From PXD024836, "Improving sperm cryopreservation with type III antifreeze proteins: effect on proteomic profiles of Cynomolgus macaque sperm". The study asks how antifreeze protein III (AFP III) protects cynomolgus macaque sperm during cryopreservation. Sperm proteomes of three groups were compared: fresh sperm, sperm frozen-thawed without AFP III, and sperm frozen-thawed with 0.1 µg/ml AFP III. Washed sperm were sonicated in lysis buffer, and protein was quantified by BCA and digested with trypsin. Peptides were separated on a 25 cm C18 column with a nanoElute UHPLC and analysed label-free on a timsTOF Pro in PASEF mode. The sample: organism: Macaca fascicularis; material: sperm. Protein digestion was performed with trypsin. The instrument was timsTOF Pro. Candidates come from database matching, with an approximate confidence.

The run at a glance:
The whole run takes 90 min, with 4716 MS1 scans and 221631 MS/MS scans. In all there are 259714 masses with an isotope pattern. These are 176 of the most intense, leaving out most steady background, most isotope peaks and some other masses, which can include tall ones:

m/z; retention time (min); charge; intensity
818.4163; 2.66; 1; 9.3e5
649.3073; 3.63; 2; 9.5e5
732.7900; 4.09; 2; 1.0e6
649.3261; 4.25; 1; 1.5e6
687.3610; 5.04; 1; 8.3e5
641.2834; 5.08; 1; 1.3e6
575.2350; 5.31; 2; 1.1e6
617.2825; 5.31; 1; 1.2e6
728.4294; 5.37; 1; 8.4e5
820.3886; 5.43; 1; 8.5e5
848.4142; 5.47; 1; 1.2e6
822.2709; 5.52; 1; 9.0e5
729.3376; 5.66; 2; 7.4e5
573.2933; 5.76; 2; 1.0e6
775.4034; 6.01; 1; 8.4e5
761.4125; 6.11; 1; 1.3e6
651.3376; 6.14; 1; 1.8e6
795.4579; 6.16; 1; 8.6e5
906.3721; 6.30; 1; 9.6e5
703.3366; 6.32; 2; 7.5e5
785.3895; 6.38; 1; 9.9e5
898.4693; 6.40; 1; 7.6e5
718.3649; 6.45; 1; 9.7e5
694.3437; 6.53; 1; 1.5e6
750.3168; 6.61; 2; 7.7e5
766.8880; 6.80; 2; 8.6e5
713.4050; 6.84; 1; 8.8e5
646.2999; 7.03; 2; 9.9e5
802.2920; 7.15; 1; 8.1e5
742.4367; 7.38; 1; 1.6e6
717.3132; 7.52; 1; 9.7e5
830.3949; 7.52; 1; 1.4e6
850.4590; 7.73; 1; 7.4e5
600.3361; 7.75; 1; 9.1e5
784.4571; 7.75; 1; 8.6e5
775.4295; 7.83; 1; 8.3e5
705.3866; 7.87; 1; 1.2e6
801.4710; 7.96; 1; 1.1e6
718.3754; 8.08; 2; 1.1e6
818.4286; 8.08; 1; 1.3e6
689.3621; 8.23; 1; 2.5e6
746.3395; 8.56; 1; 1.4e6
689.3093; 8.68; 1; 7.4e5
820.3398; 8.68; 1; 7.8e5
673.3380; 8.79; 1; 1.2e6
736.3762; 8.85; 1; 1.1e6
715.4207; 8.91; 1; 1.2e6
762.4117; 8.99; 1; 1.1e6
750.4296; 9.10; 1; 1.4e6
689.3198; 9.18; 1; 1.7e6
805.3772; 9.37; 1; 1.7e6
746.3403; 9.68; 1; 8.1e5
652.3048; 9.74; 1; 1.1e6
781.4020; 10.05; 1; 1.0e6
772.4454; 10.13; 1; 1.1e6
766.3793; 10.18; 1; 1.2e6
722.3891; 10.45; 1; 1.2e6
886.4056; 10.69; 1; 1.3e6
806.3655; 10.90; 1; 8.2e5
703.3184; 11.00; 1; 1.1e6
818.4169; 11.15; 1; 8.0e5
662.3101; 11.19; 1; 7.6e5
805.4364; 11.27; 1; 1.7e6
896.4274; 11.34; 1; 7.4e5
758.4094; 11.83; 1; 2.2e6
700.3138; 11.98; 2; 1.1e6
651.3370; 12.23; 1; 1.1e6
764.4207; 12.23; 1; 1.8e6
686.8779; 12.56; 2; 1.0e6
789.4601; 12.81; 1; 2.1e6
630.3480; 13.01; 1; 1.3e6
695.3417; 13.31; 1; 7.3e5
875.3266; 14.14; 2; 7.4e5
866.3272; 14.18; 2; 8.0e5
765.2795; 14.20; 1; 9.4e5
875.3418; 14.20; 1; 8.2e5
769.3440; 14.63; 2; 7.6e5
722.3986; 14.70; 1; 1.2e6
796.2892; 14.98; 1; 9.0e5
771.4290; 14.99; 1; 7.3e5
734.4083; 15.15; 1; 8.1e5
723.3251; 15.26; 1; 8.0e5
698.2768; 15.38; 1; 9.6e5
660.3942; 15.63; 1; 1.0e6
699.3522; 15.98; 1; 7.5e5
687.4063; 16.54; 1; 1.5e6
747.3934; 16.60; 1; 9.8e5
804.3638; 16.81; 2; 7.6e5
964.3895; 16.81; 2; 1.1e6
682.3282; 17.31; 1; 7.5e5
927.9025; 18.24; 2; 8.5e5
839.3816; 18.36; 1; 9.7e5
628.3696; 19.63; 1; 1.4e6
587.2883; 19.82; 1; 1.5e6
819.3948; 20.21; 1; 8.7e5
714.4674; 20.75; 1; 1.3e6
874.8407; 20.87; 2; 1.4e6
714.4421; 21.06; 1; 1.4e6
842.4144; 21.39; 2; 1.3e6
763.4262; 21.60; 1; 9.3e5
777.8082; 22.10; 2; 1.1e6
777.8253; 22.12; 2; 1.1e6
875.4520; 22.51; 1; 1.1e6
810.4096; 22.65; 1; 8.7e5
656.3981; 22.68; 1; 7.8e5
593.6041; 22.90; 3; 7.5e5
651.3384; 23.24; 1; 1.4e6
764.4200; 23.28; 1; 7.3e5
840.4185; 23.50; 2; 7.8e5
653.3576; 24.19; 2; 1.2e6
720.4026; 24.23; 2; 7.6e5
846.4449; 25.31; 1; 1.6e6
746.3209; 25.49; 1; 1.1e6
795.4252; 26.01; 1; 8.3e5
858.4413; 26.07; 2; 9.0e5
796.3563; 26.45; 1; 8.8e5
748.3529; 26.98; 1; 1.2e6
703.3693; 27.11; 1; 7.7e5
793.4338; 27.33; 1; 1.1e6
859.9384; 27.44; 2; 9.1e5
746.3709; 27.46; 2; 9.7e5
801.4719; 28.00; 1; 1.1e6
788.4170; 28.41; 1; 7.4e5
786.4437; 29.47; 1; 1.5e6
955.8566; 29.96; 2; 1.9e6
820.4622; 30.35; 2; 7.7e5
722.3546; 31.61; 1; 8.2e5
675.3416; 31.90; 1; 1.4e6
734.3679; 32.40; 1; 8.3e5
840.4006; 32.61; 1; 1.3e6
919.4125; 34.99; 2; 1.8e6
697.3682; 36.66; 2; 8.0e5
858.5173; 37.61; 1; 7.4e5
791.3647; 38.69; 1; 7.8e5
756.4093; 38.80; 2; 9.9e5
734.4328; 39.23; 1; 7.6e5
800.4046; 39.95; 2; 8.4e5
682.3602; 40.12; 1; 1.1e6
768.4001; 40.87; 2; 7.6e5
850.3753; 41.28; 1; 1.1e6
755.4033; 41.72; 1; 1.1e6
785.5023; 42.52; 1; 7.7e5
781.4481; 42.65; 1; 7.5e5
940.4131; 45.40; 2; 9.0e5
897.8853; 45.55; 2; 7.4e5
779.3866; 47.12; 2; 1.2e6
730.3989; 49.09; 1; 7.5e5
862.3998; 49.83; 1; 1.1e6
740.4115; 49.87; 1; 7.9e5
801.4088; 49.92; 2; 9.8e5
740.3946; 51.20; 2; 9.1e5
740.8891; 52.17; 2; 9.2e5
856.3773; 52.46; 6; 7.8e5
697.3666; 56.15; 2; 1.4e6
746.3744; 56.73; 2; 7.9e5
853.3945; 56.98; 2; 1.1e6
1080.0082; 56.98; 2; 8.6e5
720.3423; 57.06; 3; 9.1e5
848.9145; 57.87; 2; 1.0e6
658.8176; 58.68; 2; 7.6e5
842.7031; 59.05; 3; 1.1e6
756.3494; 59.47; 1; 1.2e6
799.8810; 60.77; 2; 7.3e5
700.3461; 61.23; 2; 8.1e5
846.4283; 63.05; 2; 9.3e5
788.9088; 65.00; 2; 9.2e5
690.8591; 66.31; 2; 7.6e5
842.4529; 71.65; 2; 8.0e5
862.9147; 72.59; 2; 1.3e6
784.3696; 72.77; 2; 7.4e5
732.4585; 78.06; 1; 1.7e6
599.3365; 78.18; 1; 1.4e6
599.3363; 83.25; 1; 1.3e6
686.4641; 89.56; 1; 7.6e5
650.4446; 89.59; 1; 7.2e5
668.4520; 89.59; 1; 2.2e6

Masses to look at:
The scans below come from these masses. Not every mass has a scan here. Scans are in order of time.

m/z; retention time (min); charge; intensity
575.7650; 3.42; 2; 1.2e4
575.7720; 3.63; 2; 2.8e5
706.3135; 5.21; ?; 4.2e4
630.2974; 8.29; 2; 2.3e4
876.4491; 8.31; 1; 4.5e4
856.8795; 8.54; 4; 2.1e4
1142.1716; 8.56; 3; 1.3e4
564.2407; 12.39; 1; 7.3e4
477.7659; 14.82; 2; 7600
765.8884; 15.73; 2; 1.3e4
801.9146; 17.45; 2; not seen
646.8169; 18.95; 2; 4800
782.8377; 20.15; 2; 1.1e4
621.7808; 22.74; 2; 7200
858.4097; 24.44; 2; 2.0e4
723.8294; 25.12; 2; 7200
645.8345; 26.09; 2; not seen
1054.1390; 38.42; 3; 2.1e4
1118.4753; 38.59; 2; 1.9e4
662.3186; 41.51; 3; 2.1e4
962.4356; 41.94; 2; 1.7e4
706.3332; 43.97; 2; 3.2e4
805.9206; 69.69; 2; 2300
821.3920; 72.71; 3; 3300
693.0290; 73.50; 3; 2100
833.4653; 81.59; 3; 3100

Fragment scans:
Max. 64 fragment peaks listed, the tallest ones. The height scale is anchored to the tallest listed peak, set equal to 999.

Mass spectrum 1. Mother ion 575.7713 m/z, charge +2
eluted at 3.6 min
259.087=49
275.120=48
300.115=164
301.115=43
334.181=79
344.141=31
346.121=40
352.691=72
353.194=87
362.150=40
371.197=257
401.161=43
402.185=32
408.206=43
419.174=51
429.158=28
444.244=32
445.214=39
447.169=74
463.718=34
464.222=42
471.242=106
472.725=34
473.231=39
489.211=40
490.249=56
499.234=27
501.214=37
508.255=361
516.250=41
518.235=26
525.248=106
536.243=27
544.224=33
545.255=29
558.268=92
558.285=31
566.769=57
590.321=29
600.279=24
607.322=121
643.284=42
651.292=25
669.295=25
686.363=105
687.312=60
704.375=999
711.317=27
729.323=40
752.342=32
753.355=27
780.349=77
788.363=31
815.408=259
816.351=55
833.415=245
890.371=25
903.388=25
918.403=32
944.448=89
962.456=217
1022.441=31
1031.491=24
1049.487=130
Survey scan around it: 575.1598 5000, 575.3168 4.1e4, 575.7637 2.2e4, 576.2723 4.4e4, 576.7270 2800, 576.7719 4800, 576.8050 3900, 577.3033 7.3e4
Annotation: int(EE) 259.087; int(HH) 275.120; b3-18 300.115; int(PVH) 334.181; int(HHS-18) 344.141; int(SEE) 346.121; y6^2 352.691; int(HHS) 362.150; y3 371.197; y7-18^2 408.206; a4 419.174; b4-18 429.158; b4 447.169; int(PVHH) 471.242; y8-18^2 472.725; y8-18^2+i 473.231; y4-18 490.249; y4 508.255; y9^2 525.248; int(PVHHS) 558.268; parent-18^2 566.769; y5 607.322; b6 643.284; y6-18 686.363; y6 704.375; a7 752.342; b7 780.349; y7-18 815.408; y7 833.415; y8-18 944.448; y8 962.456; y9 1049.487
Possible sequences:
- TSEEPVHHSK	99%

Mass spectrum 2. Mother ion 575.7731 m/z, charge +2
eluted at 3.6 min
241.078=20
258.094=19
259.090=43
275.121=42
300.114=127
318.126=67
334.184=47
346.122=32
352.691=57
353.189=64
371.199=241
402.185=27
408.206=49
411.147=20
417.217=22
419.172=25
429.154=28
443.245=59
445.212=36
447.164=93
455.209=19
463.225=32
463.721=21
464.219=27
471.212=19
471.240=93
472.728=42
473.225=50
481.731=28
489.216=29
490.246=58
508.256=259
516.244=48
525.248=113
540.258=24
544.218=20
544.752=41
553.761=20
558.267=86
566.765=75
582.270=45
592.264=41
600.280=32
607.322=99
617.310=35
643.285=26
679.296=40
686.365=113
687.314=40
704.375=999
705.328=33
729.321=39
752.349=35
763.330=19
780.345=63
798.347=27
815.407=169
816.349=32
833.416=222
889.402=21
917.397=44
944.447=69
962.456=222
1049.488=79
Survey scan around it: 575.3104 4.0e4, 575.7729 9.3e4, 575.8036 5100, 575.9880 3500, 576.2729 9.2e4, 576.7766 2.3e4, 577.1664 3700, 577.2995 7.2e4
Same precursor as scan 1 and at about the same time. The peaks in common include that scan's y4, y5, y6, y6^2, y7, y8, y9 and y9^2.
Annotation: int(EE-18) 241.078; int(EE) 259.090; int(HH) 275.121; b3-18 300.114; b3 318.126; int(PVH) 334.184; int(SEE) 346.122; y6^2 352.691; y3-18 353.189; y3 371.199; y7-18^2 408.206; a4 419.172; b4-18 429.154; b4 447.164; int(EEPV) 455.209; int(EPVH) 463.225; int(PVHH) 471.240; y8-18^2 472.728; y8-18^2+i 473.225; y8^2 481.731; y4-18 490.246; y4 508.256; y9-18^2 516.244; y9^2 525.248; b5 544.218; int(PVHHS) 558.267; parent-18^2 566.765; y5 607.322; b6 643.285; y6-18 686.365; y6 704.375; a7 752.349; b7 780.345; y7-18 815.407; y7 833.416; a8 889.402; b8 917.397; y8-18 944.447; y8 962.456; y9 1049.488
Possible sequences:
- TSEEPVHHSK	99%

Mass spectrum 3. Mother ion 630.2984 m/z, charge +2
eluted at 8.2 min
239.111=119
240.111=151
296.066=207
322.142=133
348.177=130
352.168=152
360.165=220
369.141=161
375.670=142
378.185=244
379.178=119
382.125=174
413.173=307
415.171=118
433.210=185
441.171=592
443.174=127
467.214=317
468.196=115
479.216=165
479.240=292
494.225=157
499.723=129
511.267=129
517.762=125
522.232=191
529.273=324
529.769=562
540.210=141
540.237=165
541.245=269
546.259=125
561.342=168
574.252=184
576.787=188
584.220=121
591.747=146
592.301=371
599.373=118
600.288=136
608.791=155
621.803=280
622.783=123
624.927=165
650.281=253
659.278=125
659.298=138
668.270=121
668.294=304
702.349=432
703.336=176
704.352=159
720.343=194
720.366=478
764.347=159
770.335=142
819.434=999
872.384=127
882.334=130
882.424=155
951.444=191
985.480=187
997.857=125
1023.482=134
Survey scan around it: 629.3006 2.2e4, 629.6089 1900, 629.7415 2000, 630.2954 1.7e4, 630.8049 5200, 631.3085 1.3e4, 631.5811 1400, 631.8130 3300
Annotation: y3-18 360.165; a4 413.173; b4 441.171; b5-18 522.232; y9^2 529.273; b5 540.237; b6-18 650.281; b6 668.294; y6-18 702.349; y6-17 703.336; y6 720.366; b7-17 764.347; y7 819.434; b8 882.424
Possible sequences:
- SDTHVQLTC[+57.0215]AK	99%

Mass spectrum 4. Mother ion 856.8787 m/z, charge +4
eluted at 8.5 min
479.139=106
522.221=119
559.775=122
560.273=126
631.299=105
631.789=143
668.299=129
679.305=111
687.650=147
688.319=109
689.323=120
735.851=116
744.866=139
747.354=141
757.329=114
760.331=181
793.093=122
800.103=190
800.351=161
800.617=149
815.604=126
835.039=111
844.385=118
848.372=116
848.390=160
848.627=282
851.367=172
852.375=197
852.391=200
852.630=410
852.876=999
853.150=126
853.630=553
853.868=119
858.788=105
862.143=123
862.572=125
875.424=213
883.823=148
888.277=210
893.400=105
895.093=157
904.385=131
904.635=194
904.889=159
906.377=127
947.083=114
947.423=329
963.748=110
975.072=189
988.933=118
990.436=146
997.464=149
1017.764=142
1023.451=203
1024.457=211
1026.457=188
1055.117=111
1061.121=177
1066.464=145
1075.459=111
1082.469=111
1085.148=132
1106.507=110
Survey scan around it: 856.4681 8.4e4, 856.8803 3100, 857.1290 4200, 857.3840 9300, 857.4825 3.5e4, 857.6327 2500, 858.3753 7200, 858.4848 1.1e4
Annotation: y9^2 559.775; y9^2+i 560.273; b11^2 631.299; b12-18^2 679.305; b12^2 688.319; b13-18^2 735.851; b13^2 744.866; y6 747.354; y13^2 760.331; parent-18^4 852.391; parent-17^4 852.630; parent-17^4+i 852.876; y7 875.424; b23^3 893.400; y15^2 904.385; y15^2+i 904.889; y24^3 947.083; y24^3+i 947.423; b17^2 988.933; y8 990.436; y26^3 1023.451; b27^3 1055.117; y18^2 1082.469; b10-18 1106.507
Possible sequences:
- EVQTQHTTAQHNLEC[+57.0215]QASQDKDQEDLQSR	90%

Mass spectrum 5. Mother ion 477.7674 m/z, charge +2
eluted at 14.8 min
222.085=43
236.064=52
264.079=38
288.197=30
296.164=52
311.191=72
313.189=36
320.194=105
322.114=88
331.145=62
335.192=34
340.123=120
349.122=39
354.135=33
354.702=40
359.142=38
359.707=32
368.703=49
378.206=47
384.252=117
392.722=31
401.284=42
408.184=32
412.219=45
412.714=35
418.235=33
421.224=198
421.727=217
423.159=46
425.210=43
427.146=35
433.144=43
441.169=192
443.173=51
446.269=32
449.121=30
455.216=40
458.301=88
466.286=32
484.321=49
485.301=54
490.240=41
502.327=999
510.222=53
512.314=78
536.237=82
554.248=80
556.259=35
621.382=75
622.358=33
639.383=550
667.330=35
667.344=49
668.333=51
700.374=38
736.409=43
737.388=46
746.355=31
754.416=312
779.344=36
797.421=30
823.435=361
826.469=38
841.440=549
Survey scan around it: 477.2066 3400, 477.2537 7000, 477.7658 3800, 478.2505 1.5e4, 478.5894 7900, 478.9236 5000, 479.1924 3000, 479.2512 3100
Annotation: y2 288.197; y5-18^2 311.191; y5^2 320.194; int(DHT) 354.135; y6-18^2 368.703; y3-17 384.252; y3 401.284; y7-18^2 412.219; y7-17^2 412.714; y7^2 421.224; int(SDHT) 441.169; y4-18 484.321; y4-17 485.301; y4 502.327; b5-18 536.237; b5 554.248; y5-17 622.358; y5 639.383; b6 667.330; y6-17 737.388; y6 754.416; y7-18 823.435; y7 841.440
Possible sequences:
- ISDHTLLR	99%

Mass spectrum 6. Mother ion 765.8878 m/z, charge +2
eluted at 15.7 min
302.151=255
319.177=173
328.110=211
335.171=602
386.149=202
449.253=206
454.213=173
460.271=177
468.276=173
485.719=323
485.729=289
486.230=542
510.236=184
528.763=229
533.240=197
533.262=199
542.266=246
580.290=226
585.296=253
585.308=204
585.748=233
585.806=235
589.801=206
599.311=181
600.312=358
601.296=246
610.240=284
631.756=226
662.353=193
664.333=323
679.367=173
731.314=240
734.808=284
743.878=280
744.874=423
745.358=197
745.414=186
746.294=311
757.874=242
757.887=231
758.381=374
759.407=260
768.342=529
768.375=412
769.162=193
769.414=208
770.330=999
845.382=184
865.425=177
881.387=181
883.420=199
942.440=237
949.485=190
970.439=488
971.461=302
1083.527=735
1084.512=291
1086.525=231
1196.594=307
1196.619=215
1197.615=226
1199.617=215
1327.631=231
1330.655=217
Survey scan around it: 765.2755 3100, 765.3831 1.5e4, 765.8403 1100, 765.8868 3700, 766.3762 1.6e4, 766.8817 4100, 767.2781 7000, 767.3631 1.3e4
Annotation: int(LMG) 302.151; y3 335.171; int(PC[+57.0215]Q) 386.149; b8^2 485.729; b9-18^2 533.262; b9^2 542.266; b5 585.308; b10-18^2 589.801; y10-17^2 600.312; b11^2 664.333; b8 970.439; b9 1083.527; b10 1196.619; b10+i 1197.615; y10-17 1199.617; b11 1327.631; y11 1330.655
Possible sequences:
- TVNNRPC[+57.0215]QILMGK	99%

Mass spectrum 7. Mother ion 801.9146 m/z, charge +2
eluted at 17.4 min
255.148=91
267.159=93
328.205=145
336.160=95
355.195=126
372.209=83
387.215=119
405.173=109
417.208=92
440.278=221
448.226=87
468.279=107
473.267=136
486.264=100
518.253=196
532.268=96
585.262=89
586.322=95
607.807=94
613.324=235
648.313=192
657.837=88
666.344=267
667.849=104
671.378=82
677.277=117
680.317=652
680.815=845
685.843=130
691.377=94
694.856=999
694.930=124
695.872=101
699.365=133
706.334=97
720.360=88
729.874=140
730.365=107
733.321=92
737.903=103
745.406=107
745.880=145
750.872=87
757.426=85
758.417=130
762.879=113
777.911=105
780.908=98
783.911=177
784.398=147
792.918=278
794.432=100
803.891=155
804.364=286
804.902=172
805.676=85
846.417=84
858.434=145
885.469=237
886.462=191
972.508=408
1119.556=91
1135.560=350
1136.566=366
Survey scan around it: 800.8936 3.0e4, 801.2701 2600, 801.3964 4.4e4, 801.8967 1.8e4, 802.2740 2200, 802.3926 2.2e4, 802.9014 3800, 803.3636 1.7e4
Annotation: int(TGPV) 355.195; int(GPVY) 417.208; b5 468.279; b6-18 613.324; y12-17^2 657.837; y12^2 666.344; y13-18^2 685.843; y13^2 694.856; b14-17^2 720.360; y7 757.426; parent-18^2 792.918; b8 846.417; y8 885.469; y9 972.508; y10 1135.560; y10+i 1136.566
Possible sequences:
- LTGPVYSQSTALTHK	85%

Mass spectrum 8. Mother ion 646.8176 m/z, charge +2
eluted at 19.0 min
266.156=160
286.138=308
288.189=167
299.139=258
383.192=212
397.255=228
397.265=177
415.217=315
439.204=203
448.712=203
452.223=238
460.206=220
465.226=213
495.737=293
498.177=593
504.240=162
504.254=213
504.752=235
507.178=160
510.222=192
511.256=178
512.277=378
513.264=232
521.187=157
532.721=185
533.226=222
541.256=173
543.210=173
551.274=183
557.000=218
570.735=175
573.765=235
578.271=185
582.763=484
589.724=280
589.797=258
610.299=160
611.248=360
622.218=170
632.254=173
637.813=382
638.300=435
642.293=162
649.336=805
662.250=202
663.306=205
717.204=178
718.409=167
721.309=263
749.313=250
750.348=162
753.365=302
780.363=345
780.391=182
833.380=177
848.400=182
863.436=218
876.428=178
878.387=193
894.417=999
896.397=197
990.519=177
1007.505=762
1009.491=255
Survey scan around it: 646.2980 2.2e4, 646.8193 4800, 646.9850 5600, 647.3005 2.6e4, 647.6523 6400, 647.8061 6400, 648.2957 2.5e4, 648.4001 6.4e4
Annotation: b3 286.138; y3 397.255; y7-17^2 439.204; y8-17^2 495.737; int(NMHD) 498.177; y8^2 504.254; y8^2+i 504.752; y4 512.277; b5 513.264; b10^2 573.765; parent-18^2 637.813; parent-17^2 638.300; y5 649.336; y6 780.391; y7-18 876.428; b8-18 878.387; y7 894.417; b8 896.397; y8 1007.505; b9 1009.491
Possible sequences:
- DGIINMHDLHK	99%

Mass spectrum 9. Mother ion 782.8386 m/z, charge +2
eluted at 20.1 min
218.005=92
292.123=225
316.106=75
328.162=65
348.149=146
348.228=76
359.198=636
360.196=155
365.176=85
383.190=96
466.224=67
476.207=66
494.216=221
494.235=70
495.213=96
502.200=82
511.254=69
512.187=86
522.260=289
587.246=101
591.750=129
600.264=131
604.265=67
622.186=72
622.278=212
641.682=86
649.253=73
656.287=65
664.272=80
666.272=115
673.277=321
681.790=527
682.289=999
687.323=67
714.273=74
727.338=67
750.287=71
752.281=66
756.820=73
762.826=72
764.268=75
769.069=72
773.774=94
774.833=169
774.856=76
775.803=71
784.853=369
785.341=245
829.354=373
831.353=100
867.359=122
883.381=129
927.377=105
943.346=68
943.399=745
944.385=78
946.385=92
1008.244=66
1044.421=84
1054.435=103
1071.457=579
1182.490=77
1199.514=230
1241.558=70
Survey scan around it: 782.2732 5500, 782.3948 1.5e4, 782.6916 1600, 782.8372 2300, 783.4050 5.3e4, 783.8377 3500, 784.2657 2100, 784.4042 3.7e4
Annotation: int(YQ) 292.123; b3-18 348.149; y3 359.198; a4 466.224; b4-18 476.207; b4 494.216; y4 522.260; y9-17^2 591.750; y9^2 600.264; b5-18 604.265; b5 622.278; y5-18 664.272; y10-17^2 673.277; y10^2 681.790; y5 682.289; y6 829.354; b7 883.381; y7 943.399; y8-17 1054.435; y8 1071.457; y9-17 1182.490; y9 1199.514
Possible sequences:
- TTYQQNFC[+57.0215]YPSR	99%

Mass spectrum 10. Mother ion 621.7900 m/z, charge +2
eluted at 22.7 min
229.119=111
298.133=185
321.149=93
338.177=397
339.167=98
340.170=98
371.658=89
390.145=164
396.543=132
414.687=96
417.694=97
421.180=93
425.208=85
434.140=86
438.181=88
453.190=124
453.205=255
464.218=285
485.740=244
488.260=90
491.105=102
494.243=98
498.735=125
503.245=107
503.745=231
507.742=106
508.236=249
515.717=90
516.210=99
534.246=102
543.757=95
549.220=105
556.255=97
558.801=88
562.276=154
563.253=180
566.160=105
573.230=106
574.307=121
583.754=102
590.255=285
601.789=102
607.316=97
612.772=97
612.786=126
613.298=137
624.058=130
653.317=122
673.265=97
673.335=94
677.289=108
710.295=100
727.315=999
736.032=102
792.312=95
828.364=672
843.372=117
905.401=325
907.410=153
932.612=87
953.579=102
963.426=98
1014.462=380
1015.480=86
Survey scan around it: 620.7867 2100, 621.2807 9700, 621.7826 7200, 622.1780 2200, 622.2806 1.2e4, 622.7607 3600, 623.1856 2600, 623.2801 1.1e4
Annotation: b2 229.119; b3-18 298.133; y2-17 321.149; y2 338.177; int(HHD) 390.145; y6^2 414.687; int(SVTH) 425.208; y3 453.205; y7^2 464.218; y8-18^2 498.735; y8^2 507.742; y9-18^2 563.253; y4-17 573.230; y4 590.255; parent-18^2 612.786; b6 653.317; y5-17 710.295; y5 727.315; y6 828.364; b8 905.401; y8 1014.462
Possible sequences:
- VESVTHHDYR	99%

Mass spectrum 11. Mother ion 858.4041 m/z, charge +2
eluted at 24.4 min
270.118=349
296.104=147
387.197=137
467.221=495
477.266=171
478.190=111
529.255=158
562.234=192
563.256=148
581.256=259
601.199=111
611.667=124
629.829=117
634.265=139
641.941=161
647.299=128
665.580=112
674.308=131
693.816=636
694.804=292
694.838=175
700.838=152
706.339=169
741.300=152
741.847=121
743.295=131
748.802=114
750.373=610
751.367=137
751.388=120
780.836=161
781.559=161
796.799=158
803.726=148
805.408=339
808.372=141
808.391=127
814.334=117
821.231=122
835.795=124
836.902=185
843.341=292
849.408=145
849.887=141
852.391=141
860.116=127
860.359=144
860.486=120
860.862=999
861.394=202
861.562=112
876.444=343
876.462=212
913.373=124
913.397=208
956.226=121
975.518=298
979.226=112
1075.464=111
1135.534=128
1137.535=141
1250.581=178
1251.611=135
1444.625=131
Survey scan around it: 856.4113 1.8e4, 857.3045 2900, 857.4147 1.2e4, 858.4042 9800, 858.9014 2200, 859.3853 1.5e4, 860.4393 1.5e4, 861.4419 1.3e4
Annotation: b4 467.221; b5-18 563.256; b5 581.256; y11^2 693.816; b6 741.300; y12-17^2 741.847; y12^2 750.373; y6 805.408; parent-18^2 849.408; parent-17^2 849.887; y7 876.462; y8 975.518; y9 1135.534; b12 1444.625
Possible sequences:
- TDLHNC[+57.0215]VAYIQEPR	99%

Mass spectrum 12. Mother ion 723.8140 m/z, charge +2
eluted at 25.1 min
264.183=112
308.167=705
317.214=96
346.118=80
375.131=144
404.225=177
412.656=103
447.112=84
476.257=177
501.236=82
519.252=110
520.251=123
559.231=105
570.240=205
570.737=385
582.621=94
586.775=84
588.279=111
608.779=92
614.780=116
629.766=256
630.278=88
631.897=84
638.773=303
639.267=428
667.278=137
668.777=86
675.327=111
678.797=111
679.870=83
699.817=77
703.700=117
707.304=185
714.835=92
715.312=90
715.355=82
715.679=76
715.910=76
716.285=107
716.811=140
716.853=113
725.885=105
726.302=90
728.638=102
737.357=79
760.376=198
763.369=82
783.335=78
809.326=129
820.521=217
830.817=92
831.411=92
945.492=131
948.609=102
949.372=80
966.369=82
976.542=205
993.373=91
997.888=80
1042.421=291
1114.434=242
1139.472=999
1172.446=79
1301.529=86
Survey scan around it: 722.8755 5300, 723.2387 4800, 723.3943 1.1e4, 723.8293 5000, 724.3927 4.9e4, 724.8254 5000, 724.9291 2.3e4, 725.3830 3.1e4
Annotation: b3 308.167; y3 404.225; b5 476.257; y4-18 501.236; y4 519.252; y9^2 570.240; y10-18^2 629.766; y5-18 630.278; y10^2 638.773; y11^2 667.278; parent-17^2 715.312; y8 1042.421; y9 1139.472
Possible sequences:
- LGHPAYC[+57.0215]EDAWK	99%

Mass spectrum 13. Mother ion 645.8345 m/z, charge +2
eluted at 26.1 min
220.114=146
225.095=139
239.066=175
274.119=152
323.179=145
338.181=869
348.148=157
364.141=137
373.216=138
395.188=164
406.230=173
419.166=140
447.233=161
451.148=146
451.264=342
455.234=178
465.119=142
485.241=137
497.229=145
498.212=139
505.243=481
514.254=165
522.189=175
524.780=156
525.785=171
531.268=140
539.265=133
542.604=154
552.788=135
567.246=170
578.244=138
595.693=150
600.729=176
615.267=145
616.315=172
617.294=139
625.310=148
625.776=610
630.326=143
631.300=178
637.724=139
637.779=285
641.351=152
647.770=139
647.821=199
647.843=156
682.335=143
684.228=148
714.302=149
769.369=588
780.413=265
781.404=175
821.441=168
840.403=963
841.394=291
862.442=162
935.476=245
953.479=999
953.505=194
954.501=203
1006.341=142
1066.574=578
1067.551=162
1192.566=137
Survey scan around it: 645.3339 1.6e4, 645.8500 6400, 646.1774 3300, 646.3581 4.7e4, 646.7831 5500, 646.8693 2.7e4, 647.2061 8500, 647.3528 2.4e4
Annotation: b2 225.095; b3 338.181; y4 406.230; b4 451.264; y10-18^2 524.780; y6 682.335; y7 769.369; y8 840.403; y9-18 935.476; y9 953.505; y9+i 954.501; y10 1066.574
Possible sequences:
- SHLLASFETGTK	99%

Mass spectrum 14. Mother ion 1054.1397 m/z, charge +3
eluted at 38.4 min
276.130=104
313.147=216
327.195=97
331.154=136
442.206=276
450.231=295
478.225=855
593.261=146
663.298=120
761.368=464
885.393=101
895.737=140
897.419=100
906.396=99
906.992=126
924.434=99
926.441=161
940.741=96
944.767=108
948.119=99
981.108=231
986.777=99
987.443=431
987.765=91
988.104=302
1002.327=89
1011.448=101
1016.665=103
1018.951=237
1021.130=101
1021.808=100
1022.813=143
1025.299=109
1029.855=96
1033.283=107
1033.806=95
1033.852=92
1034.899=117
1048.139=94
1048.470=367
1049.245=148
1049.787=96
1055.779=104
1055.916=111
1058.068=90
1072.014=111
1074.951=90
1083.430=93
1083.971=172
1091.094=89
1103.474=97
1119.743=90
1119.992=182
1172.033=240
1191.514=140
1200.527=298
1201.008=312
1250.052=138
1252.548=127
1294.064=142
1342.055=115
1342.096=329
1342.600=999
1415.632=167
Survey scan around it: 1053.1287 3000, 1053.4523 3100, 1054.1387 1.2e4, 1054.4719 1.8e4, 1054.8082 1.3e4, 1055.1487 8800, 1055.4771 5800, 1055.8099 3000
Annotation: none
Possible sequences: no confident match

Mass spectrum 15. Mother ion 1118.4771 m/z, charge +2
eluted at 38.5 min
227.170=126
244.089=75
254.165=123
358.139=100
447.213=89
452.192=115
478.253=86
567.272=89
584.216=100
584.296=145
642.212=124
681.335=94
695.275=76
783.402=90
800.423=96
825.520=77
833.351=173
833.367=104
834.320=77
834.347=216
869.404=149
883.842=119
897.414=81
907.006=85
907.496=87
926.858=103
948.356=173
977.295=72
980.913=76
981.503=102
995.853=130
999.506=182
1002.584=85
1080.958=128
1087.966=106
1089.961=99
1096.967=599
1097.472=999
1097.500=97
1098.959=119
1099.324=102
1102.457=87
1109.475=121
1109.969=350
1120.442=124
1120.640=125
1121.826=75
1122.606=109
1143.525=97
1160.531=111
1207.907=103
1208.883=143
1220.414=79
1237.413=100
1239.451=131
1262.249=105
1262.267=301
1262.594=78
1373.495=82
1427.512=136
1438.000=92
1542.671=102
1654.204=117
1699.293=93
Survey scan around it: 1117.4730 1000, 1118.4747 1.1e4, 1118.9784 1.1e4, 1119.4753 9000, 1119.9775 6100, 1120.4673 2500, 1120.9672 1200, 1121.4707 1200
Annotation: b2 227.170; y4 447.213; b5-17 567.272; b5 584.296; y14^2 883.842; y8 948.356; b8-18 981.503; b8 999.506; parent-18^2 1109.475; parent-17^2 1109.969; y10-17 1220.414; y10 1237.413
Possible sequences:
- LLNENPFK[+43.0058]C[+57.0215]EDPC[+57.0215]EGENK	40%

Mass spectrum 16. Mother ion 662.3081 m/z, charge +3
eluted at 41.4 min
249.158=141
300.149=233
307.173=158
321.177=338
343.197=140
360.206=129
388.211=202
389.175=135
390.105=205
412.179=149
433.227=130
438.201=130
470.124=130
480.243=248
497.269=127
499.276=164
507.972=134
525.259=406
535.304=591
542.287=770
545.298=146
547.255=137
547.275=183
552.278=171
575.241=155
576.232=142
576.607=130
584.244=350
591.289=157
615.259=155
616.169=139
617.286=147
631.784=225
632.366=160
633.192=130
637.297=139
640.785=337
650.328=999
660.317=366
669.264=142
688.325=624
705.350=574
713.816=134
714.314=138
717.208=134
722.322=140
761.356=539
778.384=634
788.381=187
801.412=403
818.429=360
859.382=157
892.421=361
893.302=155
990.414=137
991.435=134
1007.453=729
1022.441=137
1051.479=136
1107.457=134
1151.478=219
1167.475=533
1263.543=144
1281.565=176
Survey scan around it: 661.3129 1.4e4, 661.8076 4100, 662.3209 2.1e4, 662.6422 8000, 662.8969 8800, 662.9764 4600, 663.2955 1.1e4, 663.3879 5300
Annotation: b3 300.149; y3 321.177; int(C[+57.0215]DN) 390.105; y8-17^2 438.201; b5-17 525.259; y5 535.304; b5 542.287; b9^2 547.255; y10-18^2 575.241; y10^2 584.244; y11-18^2 631.784; y11^2 640.785; y6 650.328; b6-17 688.325; b6 705.350; y12^2 722.322; y7-17 761.356; y7 778.384; b7-17 801.412; b7 818.429; y8 892.421; y9-17 990.414; y9 1007.453; y10 1167.475; y11-17 1263.543
Possible sequences:
- ADLAK[+43.0058]YIC[+57.0215]DNQDTISSK	90%

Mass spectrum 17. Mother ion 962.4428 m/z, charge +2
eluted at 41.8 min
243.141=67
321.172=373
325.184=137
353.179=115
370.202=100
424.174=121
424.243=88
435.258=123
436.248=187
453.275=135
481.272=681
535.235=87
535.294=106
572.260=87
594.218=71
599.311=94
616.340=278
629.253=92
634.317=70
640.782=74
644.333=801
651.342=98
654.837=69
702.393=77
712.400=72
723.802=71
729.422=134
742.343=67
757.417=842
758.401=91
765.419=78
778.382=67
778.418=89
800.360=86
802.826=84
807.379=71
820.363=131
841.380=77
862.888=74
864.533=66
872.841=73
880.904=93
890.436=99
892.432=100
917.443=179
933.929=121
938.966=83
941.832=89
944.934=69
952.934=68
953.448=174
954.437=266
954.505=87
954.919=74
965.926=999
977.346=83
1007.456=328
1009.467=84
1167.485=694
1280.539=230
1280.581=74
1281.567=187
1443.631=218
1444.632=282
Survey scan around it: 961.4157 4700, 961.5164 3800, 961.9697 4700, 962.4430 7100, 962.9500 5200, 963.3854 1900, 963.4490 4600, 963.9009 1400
Against scan 16, the neutral mass is about 61.03 Da lighter. Recurring here: that scan's y3, y5, y7, y8, y9, y10 and y11^2. Moved by the same mass: that scan's b6 to 644.333.
Annotation: y3 321.172; a4 325.184; b4 353.179; a5 453.275; b5 481.272; y5 535.294; a6 616.340; y11^2 640.782; b6 644.333; a7 729.422; b7 757.417; y7 778.382; y8 892.432; b8 917.443; parent-18^2 953.448; y9 1007.456; y10 1167.485; y11 1280.581; y12 1443.631; y12+i 1444.632
Possible sequences:
- AD[-18.0106]LAKYIC[+57.0215]DNQDTISSK	85%

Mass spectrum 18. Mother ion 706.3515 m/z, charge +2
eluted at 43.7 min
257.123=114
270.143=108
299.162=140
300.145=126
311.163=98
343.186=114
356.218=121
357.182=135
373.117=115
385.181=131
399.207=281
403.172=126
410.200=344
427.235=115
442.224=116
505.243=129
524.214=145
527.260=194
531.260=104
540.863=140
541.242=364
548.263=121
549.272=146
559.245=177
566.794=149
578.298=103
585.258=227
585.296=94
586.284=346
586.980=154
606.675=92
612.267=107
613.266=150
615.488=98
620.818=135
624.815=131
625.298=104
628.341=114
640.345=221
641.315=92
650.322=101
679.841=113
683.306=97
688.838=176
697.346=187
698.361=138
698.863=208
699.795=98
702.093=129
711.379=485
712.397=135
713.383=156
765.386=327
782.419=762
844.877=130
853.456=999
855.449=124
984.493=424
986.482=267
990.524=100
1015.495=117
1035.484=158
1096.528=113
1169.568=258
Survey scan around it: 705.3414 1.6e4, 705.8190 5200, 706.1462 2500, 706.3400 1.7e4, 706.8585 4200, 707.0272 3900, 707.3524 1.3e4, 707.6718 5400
Annotation: y3 399.207; b4-18 410.200; y8^2 427.235; y4 527.260; b5-18 541.242; y10-17^2 548.263; b5 559.245; y11^2 585.296; b6-18 612.267; b6-17 613.266; y5 640.345; b7-18 683.306; parent-18^2 697.346; y6 711.379; y7-17 765.386; y7 782.419; y8 853.456; y9 984.493; y11 1169.568
Possible sequences:
- ELGQMAAALQSHR	99%

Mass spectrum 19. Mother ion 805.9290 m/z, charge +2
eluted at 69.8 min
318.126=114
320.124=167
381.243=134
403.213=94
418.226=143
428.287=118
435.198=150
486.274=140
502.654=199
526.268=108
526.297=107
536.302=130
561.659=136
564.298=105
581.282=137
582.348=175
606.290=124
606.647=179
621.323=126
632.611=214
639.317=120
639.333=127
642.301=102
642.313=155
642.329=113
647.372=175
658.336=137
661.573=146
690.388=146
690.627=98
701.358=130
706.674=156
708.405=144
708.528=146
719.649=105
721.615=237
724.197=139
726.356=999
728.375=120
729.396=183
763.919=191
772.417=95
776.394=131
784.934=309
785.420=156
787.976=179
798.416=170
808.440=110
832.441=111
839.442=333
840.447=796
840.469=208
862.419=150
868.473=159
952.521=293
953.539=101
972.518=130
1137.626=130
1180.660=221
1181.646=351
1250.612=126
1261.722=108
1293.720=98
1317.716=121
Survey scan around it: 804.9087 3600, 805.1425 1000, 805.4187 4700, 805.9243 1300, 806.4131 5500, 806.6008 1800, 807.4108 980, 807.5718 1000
Annotation: b3 318.126; y5-18 621.323; y5 639.333; b6-17 642.313; y11^2 647.372; y6 726.356; b7 772.417; y7 839.442; b8-17 868.473; y8 952.521; b9 972.518; y10 1180.660; y11 1293.720; b12-18 1317.716
Possible sequences:
- STEIGK[+43.0058]LLSSYLEK	40%

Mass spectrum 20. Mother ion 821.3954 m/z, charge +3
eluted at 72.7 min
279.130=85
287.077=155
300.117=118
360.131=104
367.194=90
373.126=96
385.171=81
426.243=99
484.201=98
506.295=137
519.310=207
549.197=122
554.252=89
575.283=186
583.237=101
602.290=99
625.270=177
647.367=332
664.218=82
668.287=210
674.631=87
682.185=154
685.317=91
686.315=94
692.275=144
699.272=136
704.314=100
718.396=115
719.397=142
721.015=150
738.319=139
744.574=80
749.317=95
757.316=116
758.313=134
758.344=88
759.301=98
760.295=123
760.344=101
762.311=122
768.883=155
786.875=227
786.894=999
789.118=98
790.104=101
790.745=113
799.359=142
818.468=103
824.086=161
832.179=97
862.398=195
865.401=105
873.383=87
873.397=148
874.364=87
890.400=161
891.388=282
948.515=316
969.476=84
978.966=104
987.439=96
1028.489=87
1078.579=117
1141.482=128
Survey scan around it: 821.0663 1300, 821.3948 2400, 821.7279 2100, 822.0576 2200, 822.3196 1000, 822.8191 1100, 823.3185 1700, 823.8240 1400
Annotation: int(PPAT) 367.194; y5 519.310; y6 647.367; b6-18 759.301; y15^2 786.894; b7 890.400; y9 948.515
Possible sequences:
- C[+57.0215]TEWSLLPPATEEMVAQSSVVK	60%

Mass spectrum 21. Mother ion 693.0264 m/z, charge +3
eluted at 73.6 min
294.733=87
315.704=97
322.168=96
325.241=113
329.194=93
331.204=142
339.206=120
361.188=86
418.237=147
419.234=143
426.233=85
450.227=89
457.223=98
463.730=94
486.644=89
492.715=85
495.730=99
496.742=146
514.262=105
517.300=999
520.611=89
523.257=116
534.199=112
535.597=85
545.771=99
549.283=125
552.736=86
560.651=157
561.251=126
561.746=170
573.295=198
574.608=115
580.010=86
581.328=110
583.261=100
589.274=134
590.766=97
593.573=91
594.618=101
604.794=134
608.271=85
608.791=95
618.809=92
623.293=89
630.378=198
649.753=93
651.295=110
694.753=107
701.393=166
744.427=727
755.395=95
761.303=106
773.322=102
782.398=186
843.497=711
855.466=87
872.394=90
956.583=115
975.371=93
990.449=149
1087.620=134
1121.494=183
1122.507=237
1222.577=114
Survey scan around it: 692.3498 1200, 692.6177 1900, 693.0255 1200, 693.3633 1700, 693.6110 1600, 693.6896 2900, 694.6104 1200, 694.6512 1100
Annotation: y6^2 315.704; y3 331.204; y4 418.237; b8^2 495.730; y5 517.300; int(IC[+57.0215]EM) 534.199; b9-17^2 552.736; b9^2 561.251; b10-18^2 608.791; y6 630.378; b6 701.393; y7 744.427; y8 843.497; y9 956.583; b8 990.449; y10 1087.620; b9 1121.494; b9+i 1122.507
Possible sequences:
- SFKPQIC[+57.0215]EMIVNLVSVGR	99%

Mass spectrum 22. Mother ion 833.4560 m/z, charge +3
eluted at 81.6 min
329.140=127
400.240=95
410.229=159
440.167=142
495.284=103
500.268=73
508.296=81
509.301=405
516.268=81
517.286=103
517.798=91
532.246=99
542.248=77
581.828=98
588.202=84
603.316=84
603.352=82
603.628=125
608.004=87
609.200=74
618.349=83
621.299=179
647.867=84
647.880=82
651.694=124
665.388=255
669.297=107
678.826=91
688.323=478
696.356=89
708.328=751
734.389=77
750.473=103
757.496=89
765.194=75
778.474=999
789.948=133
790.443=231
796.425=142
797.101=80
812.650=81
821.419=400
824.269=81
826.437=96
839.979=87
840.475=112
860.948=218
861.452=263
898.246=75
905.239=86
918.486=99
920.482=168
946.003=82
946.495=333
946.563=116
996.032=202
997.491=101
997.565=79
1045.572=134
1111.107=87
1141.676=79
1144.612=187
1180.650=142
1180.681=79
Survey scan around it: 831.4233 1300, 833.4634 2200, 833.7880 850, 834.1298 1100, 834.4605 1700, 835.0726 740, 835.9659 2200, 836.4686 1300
Annotation: b5 410.229; int(PAGAVV) 495.284; b6 509.301; y9^2 517.286; y11^2 603.316; y5 621.299; b8 665.388; y6 708.328; b9 778.474; y7 821.419; y16^2 860.948; y16^2+i 861.452; y8 920.482; y18^2 946.003; b11 946.563; y23^2 1144.612; b13 1180.681
Possible sequences:
- LPAGAVVGIPASFLGDLVISPDHPR	98%

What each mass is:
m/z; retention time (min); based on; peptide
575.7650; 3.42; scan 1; TSEEPVHHSK
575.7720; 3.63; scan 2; TSEEPVHHSK
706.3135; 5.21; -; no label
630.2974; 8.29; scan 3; SDTHVQLTC[+57.0215]AK
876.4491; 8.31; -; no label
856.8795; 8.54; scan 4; EVQTQHTTAQHNLEC[+57.0215]QASQDKDQEDLQSR
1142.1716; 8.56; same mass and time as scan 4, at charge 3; EVQTQHTTAQHNLEC[+57.0215]QASQDKDQEDLQSR
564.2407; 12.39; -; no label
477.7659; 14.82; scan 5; ISDHTLLR
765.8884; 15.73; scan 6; TVNNRPC[+57.0215]QILMGK
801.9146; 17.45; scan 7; LTGPVYSQSTALTHK
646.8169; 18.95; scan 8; DGIINMHDLHK
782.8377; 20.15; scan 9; TTYQQNFC[+57.0215]YPSR
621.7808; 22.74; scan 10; VESVTHHDYR
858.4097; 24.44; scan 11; TDLHNC[+57.0215]VAYIQEPR
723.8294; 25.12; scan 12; LGHPAYC[+57.0215]EDAWK
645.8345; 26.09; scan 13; SHLLASFETGTK
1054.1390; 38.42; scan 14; no label
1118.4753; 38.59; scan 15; LLNENPFK[+43.0058]C[+57.0215]EDPC[+57.0215]EGENK (only a guess)
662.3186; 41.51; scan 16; ADLAK[+43.0058]YIC[+57.0215]DNQDTISSK
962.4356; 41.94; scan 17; AD[-18.0106]LAKYIC[+57.0215]DNQDTISSK
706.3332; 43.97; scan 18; ELGQMAAALQSHR
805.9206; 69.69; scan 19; STEIGK[+43.0058]LLSSYLEK (only a guess)
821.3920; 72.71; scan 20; C[+57.0215]TEWSLLPPATEEMVAQSSVVK (uncertain)
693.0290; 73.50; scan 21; SFKPQIC[+57.0215]EMIVNLVSVGR
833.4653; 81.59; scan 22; LPAGAVVGIPASFLGDLVISPDHPR